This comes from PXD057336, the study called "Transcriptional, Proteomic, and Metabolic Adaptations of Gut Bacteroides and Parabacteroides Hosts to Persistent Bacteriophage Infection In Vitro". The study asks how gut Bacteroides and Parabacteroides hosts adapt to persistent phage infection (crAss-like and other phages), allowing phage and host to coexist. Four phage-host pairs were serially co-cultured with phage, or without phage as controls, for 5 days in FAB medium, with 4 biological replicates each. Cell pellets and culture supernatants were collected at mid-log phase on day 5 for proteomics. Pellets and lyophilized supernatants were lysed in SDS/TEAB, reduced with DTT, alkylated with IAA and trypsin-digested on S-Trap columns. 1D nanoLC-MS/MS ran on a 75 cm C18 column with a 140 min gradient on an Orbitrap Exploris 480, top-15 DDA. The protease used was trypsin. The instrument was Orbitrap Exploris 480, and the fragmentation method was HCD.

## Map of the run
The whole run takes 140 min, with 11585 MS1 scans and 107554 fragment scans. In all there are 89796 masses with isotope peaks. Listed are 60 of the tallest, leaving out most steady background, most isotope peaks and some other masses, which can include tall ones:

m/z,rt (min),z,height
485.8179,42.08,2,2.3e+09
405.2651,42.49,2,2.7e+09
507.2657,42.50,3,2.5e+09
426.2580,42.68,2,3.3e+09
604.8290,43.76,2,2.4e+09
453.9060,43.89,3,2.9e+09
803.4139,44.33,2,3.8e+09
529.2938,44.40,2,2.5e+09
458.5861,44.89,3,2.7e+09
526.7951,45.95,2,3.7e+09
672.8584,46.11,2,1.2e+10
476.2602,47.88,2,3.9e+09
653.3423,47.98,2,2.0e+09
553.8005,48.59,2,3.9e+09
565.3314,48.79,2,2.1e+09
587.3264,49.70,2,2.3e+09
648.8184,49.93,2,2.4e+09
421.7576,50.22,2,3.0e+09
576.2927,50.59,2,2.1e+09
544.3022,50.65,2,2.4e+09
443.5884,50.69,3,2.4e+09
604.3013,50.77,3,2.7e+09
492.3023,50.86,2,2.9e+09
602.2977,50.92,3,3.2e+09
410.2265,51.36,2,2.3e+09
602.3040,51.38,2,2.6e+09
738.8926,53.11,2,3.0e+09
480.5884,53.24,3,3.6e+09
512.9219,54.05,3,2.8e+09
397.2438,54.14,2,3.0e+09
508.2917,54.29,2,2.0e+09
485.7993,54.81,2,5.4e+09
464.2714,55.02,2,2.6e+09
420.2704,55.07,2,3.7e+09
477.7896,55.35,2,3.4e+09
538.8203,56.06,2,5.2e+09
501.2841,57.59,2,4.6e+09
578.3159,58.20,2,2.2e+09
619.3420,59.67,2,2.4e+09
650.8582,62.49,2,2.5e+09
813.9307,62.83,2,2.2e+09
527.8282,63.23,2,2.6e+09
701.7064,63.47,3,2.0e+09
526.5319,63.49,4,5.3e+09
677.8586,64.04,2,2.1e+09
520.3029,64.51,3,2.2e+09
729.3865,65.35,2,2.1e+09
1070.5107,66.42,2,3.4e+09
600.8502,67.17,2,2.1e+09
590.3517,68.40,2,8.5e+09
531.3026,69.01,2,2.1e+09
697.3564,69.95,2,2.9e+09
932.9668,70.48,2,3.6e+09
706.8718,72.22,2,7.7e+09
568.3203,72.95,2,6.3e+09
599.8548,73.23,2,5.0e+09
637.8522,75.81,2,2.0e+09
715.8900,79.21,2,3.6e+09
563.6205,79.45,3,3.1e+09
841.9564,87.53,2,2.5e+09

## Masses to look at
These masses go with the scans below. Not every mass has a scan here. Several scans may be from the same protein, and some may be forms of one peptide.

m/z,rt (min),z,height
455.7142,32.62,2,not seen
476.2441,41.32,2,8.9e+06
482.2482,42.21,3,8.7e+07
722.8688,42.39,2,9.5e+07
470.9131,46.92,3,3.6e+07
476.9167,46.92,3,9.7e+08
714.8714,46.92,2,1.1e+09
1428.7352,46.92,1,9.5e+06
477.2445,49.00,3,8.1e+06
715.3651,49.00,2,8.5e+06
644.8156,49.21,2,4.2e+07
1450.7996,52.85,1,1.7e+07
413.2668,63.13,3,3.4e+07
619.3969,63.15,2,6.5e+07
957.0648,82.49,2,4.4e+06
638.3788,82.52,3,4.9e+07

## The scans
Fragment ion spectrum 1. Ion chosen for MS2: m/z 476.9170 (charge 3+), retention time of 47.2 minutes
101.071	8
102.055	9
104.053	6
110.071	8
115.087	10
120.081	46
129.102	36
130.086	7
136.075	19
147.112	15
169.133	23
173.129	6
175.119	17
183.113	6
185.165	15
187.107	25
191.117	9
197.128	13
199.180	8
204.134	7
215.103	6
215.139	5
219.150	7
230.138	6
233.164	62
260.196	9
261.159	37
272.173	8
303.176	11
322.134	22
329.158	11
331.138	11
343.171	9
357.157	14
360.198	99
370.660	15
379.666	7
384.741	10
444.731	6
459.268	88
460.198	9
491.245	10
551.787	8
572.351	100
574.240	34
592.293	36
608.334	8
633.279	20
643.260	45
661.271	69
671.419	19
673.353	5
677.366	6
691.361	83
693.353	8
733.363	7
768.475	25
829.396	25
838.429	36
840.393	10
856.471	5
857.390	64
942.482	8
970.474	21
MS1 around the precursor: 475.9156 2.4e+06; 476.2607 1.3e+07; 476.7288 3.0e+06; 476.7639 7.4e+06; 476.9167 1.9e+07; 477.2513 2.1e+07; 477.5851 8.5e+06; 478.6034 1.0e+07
Marked peaks:
175.12: y1
303.18: y3
360.20: y4
459.27: y5
230.14: y5(2+)
572.35: y6
671.42: y7
768.48: y8
384.74: y8(2+)
329.16: b3
460.20: b4
574.24: b5
661.27: b6
331.14: b6(2+)
379.67: b7(2+)
857.39: b8
970.47: b9
592.29: b12(2+)
343.17: y4-17
643.26: b6-18
322.13: b6-18(2+)
370.66: b7-18(2+)
633.28: a6
829.40: a8
942.48: a9
169.13: internal-PV-28
197.13: internal-PV
104.05: immonium M
Interpretation: RGDMNSPVLVGGAR (99%)

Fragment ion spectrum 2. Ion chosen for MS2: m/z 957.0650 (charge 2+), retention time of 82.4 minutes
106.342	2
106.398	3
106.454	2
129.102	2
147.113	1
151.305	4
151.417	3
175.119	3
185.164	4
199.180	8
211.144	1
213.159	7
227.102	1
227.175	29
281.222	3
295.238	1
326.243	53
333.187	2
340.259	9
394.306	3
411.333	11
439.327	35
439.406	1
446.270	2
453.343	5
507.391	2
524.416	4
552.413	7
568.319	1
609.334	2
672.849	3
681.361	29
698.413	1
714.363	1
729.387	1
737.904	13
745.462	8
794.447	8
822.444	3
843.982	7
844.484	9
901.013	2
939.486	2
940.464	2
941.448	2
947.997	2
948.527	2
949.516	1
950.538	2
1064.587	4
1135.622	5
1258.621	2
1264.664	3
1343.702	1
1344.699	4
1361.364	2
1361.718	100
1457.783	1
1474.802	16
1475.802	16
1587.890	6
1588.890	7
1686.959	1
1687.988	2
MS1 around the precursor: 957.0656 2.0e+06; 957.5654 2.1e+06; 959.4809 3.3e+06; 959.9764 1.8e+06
Marked peaks:
175.12: y1
333.19: y3
446.27: y4
609.33: y5
822.44: y7
950.54: y8
1064.59: y9
1135.62: y10
568.32: y10(2+)
1264.66: y11
1361.72: y12
681.36: y12(2+)
1474.80: y13
737.90: y13(2+)
1587.89: y14
794.45: y14(2+)
1686.96: y15
843.98: y15(2+)
227.18: b2
326.24: b3
439.33: b4
552.41: b5
1343.70: y12-18
1344.70: y12-17
672.85: y12-17(2+)
1457.78: y13-17
729.39: y13-17(2+)
199.18: a2
411.33: a4
524.42: a5
185.16: internal-LV-28
211.14: internal-LP
213.16: internal-LV
227.10: internal-PE
844.48: y15(2+)+i
1475.80: y13+i
1588.89: y14+i
Interpretation: LLVILPEANKNVYLSAR (99%)

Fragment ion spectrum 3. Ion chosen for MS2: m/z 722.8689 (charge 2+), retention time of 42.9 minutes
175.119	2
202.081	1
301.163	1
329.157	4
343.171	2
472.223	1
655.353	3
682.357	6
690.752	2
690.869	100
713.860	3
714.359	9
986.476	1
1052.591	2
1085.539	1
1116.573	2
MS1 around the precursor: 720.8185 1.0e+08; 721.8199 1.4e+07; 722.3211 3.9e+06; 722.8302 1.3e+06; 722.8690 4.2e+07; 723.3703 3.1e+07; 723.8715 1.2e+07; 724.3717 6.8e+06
Against scan 1, the neutral mass is about 15.99 Da heavier. The peaks in common include that scan's b3 and y1. Moved by the same mass: that scan's b9 to 986.48.
Marked peaks:
175.12: y1
1116.57: y11
329.16: b3
986.48: b9
1085.54: b10
343.17: y4-17
301.16: a3
690.87: parent-64(2+)
713.86: parent-18(2+)
714.36: parent-17(2+)
Interpretation: RGDM(ox)NSPVLVGGAR (90%)

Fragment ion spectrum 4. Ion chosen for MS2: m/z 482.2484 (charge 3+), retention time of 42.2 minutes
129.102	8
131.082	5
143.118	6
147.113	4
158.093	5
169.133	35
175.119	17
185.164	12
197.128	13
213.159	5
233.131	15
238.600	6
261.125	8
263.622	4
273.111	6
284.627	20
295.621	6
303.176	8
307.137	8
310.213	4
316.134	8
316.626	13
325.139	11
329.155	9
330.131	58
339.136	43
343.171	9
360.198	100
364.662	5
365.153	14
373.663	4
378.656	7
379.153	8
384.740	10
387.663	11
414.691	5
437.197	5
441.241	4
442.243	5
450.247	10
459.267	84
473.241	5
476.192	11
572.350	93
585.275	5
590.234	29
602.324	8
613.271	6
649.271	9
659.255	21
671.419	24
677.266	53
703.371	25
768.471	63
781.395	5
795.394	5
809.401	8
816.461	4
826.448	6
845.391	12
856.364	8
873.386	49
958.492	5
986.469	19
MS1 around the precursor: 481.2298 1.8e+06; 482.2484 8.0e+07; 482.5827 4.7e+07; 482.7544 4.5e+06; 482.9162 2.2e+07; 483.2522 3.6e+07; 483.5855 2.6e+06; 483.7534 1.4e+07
Same neutral mass as scan 3, at another charge. Recurring here: that scan's b3, b9 and y1.
Marked peaks:
175.12: y1
303.18: y3
360.20: y4
459.27: y5
572.35: y6
671.42: y7
768.47: y8
384.74: y8(2+)
329.16: b3
476.19: b4
238.60: b4(2+)
590.23: b5
295.62: b5(2+)
677.27: b6
339.14: b6(2+)
387.66: b7(2+)
873.39: b8
437.20: b8(2+)
986.47: b9
158.09: y1-17
343.17: y4-17
442.24: y5-17
613.27: b6-64
659.26: b6-18
330.13: b6-18(2+)
378.66: b7-18(2+)
379.15: b7-17(2+)
856.36: b8-17
649.27: a6
845.39: a8
169.13: internal-PV-28
185.16: internal-VL-28
197.13: internal-PV
213.16: internal-VL
310.21: internal-PVL
Interpretation: RGDM(ox)NSPVLVGGAR (99%)

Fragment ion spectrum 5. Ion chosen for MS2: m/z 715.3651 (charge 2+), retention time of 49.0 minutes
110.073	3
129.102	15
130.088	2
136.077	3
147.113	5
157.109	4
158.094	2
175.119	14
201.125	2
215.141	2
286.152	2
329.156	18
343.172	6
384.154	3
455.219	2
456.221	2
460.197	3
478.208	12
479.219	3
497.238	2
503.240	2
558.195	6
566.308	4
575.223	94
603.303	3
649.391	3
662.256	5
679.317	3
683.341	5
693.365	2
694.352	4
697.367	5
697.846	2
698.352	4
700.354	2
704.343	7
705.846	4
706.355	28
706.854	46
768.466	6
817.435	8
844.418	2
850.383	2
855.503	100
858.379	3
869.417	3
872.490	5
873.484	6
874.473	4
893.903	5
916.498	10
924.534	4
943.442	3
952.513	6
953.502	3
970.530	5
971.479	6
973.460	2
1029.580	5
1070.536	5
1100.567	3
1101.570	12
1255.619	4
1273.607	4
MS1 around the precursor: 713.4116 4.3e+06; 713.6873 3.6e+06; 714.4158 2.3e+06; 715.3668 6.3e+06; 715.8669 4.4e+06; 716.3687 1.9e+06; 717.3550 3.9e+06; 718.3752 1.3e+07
Relative to scan 1, the neutral mass is about 0.99 Da heavier. Shared peaks include that scan's b3, b4, y1 and y8. Moved by the same mass: that scan's b5 to 575.22, b6 to 662.26, b8 to 858.38.
Marked peaks:
175.12: y1
768.47: y8
855.50: y9
970.53: y10
1101.57: y11
329.16: b3
460.20: b4
575.22: b5
662.26: b6
858.38: b8
1070.54: b10
1255.62: b13
157.11: y1-18
158.09: y1-17
286.15: y3-17
343.17: y4-17
952.51: y10-18
953.50: y10-17
558.20: b5-17
706.36: parent-18(2+)
706.85: parent-17(2+)
Interpretation: RGDMN(deam)SPVLVGGAR (99%)

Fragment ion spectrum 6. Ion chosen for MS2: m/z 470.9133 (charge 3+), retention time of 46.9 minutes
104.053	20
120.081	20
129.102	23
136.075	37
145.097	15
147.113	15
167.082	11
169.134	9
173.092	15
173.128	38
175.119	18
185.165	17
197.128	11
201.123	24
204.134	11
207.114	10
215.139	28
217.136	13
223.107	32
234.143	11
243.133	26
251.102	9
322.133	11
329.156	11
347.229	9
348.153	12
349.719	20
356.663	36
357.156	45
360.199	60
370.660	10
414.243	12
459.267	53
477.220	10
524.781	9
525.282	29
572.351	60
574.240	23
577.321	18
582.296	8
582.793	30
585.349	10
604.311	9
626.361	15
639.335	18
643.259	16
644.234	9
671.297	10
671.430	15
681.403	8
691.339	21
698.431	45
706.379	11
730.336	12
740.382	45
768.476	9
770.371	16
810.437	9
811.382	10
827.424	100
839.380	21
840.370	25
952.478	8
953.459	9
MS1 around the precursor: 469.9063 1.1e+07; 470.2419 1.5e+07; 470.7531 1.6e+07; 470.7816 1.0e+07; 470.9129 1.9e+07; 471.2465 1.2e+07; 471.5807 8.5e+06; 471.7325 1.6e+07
Against scan 1, this peptide measures about 18.01 Da lighter. Shared peaks include scan 1's b3, b5, y1, y4, y5, y6 and y8. Shifted by that mass, divided by the ion's charge: scan 1's b6 to 643.26, b6(2+) to 322.13, b7(2+) to 370.66, b8 to 839.38, b9 to 952.48.
Marked peaks:
175.12: y1
360.20: y4
459.27: y5
572.35: y6
768.48: y8
329.16: b3
574.24: b5
643.26: b6
322.13: b6(2+)
370.66: b7(2+)
839.38: b8
952.48: b9
811.38: a8
104.05: immonium M
Interpretation: RGDMNS(-h2o)PVLVGGAR (90%)

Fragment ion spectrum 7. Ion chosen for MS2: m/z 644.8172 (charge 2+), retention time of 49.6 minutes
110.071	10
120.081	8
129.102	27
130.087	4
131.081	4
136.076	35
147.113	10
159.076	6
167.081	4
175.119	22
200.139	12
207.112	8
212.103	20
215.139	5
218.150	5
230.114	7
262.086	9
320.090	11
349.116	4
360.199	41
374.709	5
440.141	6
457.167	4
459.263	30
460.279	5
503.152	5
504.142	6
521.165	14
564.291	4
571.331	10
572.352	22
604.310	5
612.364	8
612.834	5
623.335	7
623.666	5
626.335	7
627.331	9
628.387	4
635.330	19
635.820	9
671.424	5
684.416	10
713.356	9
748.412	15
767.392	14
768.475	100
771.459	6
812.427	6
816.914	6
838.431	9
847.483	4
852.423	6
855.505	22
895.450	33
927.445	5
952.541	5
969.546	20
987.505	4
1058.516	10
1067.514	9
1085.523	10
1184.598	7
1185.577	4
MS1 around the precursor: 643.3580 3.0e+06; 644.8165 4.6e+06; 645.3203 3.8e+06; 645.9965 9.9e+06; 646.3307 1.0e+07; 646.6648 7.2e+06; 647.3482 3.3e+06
Relative to scan 4, the neutral mass is about 156.10 Da lighter. Recurring here: scan 4's y1, y4, y5, y6, y7 and y8. Moved by the same mass: that scan's b4 to 320.09 (b3 here), b6 to 521.17 (b5 here).
Marked peaks:
175.12: y1
360.20: y4
459.26: y5
572.35: y6
671.42: y7
768.48: y8
855.51: y9
969.55: y10
320.09: b3
521.17: b5
457.17: b5-64
503.15: b5-18
504.14: b5-17
635.82: parent-18(2+)
262.09: internal-M(ox)N
349.12: internal-M(ox)NS
Interpretation: GDM(ox)NSPVLVGGAR (99%)
Probably co-isolated: ASAYGAGSYEIAK, 2+, precursor 644.31. Ions: y1 147.11, b2 159.08, y2 218.15, b3 230.11, y4 460.28, y5 623.34, y7 767.39, y8 838.43, y9 895.45, y10 1058.52

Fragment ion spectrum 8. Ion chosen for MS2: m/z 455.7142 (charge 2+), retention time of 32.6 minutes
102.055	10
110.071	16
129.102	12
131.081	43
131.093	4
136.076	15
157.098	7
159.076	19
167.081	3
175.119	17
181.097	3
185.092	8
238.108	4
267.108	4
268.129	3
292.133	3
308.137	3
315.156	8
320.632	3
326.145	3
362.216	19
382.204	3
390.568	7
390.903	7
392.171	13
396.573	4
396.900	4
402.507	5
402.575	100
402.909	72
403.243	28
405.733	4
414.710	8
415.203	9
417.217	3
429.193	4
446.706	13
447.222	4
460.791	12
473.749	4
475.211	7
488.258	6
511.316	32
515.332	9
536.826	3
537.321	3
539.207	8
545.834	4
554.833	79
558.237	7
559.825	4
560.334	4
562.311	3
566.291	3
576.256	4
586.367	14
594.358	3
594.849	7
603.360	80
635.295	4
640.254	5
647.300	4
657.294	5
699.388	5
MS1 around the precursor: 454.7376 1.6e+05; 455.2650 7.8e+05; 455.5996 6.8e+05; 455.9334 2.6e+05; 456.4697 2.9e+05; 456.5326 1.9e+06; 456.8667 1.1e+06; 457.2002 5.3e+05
Marked peaks:
175.12: y1
417.22: y3
488.26: y4
635.30: y5
446.71: parent-18(2+)
Interpretation: QFM(ox)ANQR (90%)

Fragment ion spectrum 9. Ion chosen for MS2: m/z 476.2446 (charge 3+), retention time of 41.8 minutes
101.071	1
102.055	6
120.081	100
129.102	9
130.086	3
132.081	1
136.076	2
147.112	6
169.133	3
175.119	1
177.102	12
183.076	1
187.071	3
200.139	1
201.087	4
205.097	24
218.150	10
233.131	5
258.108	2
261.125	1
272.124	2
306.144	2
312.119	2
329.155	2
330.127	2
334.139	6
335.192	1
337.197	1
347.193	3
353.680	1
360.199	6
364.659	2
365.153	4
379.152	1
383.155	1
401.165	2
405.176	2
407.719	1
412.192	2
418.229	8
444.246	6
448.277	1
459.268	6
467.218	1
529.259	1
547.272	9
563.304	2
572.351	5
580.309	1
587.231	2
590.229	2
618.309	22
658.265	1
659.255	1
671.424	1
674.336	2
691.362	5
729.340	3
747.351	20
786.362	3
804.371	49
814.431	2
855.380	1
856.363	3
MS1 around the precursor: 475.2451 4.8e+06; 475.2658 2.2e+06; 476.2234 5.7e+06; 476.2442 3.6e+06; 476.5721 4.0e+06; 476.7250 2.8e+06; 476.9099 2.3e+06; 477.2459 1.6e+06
Marked peaks:
175.12: y1
360.20: y4
459.27: y5
572.35: y6
671.42: y7
329.16: b3
590.23: b5
659.26: b6
330.13: b6(2+)
855.38: b8
412.19: b4-64
Interpretation: RGDM(ox)NS(-h2o)PVLVGGAR (40%); else anything else (60%)

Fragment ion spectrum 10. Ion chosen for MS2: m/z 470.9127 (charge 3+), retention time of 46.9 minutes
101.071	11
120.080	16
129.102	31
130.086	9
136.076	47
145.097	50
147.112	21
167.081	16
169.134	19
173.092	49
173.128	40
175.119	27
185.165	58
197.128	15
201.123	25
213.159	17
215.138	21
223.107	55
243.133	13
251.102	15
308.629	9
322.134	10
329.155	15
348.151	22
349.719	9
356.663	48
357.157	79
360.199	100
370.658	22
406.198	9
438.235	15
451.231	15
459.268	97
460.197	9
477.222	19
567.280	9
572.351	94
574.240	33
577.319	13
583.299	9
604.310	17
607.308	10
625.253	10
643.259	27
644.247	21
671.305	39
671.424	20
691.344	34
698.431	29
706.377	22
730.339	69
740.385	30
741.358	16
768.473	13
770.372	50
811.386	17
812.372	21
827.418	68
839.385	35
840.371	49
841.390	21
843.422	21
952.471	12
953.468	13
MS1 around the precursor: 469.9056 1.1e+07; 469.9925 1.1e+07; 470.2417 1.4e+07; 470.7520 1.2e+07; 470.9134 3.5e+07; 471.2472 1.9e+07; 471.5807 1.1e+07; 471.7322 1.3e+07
The same precursor as scan 6 and at about the same time. The peaks in common include that scan's b7(2+), b8, b9, y1, y4, y5, y6 and y8.
Marked peaks:
175.12: y1
360.20: y4
459.27: y5
572.35: y6
671.42: y7
768.47: y8
329.16: b3
460.20: b4
574.24: b5
643.26: b6
322.13: b6(2+)
370.66: b7(2+)
839.39: b8
952.47: b9
583.30: b12(2+)
625.25: b6-18
811.39: a8
953.47: b9+i
Interpretation: RGDMNS(-h2o)PVLVGGAR (90%)

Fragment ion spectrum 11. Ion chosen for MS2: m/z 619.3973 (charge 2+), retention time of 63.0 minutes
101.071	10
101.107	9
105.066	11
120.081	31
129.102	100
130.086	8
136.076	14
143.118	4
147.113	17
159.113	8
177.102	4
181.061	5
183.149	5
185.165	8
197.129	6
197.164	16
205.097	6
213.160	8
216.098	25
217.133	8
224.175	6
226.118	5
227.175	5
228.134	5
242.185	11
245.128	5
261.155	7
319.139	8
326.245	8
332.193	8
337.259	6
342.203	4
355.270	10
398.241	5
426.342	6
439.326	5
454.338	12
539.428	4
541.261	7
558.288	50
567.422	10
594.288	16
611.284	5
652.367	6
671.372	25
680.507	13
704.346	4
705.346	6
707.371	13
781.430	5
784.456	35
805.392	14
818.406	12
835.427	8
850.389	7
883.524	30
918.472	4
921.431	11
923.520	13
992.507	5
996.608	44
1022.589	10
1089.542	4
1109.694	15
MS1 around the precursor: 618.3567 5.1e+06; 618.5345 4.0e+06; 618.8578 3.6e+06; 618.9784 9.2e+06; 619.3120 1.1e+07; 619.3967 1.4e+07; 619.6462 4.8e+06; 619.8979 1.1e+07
Marked peaks:
147.11: y1
261.16: y2
332.19: y3
558.29: y5
671.37: y6
784.46: y7
883.52: y8
996.61: y9
1109.69: y10
242.19: b2
355.27: b3
454.34: b4
567.42: b5
680.51: b6
129.10: y1-18
130.09: y1-17
541.26: y5-17
224.18: b2-18
337.26: b3-18
101.11: a1
426.34: a4
539.43: a5
185.17: internal-LV-28
213.16: internal-LV
227.18: internal-LL
326.25: internal-LLV
439.33: internal-LLVI
Interpretation: KLLVILPEANK (99%)
Probably co-isolated: FGNLTELDAEK, 2+, precursor 618.81. Ions: b2 205.10, b3 319.14, y6 704.35, y7 805.39, y8 918.47, y10 1089.54

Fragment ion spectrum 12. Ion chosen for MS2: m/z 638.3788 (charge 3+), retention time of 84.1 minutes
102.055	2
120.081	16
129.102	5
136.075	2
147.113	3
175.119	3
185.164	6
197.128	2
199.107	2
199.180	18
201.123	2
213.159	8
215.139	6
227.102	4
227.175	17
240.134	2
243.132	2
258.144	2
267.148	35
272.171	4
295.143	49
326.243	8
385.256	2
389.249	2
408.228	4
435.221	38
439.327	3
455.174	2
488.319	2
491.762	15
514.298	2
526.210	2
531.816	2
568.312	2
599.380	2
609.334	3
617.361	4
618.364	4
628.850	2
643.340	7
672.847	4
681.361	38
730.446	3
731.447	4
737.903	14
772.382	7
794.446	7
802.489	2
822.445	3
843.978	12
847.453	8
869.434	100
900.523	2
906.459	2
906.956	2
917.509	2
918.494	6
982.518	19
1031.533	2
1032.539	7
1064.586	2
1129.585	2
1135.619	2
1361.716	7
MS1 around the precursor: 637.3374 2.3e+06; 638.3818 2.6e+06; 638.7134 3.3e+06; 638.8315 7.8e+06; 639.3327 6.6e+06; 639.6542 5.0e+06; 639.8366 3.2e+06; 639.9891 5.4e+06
Same neutral mass as scan 2, in a different charge state, but 2 min later. The peaks in common include scan 2's y9, y10, y10(2+), y12, y12(2+), y13(2+), y14(2+) and y15(2+).
Marked peaks:
175.12: y1
609.33: y5
822.45: y7
1064.59: y9
1135.62: y10
568.31: y10(2+)
1361.72: y12
681.36: y12(2+)
737.90: y13(2+)
794.45: y14(2+)
843.98: y15(2+)
900.52: y16(2+)
227.18: b2
326.24: b3
439.33: b4
672.85: y12-17(2+)
199.18: a2
435.22: internal-YLSA
102.06: immonium E
136.08: immonium Y
Interpretation: LLVILPEANKNVYLSAR (99%)
Probably co-isolated: FFLPEEEIPR, 2+, precursor 638.83. Ions: y2 272.17, b2 295.14, y3 385.26, b3 408.23, y4 514.30, y5 643.34, y6 772.38, y7 869.43, y8 982.52, y9 1129.59

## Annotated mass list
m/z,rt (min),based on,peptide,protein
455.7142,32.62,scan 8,QFM(ox)ANQR,rplD
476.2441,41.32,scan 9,RGDM(ox)NS(-h2o)PVLVGGAR (only a guess),"rplD, if the peptide is right"
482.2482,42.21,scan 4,RGDM(ox)NSPVLVGGAR,rplD
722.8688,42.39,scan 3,RGDM(ox)NSPVLVGGAR,rplD
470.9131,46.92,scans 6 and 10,RGDMNS(-h2o)PVLVGGAR,rplD
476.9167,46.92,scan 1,RGDMNSPVLVGGAR,rplD
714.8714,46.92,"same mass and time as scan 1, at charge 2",RGDMNSPVLVGGAR,rplD
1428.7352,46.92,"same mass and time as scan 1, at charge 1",RGDMNSPVLVGGAR,rplD
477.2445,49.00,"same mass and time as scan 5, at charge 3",RGDMN(deam)SPVLVGGAR,rplD
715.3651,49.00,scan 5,RGDMN(deam)SPVLVGGAR,rplD
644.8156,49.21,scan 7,GDM(ox)NSPVLVGGAR,rplD
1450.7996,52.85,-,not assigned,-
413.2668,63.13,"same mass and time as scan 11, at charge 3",KLLVILPEANK,rplD
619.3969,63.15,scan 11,KLLVILPEANK,rplD
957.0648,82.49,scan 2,LLVILPEANKNVYLSAR,rplD
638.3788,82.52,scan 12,LLVILPEANKNVYLSAR,rplD

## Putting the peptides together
- Scans 1, 2, 3, 4, 5, 6, 7, 8, 10, 11 and 12: 5 peptides of Large ribosomal subunit protein uL4 (rplD, Q8A477, Bacteroides thetaiotaomicron). These scans cover residues 39-45, 75-88 and 152-169 of its 208 residues. Scan 9 may belong here too.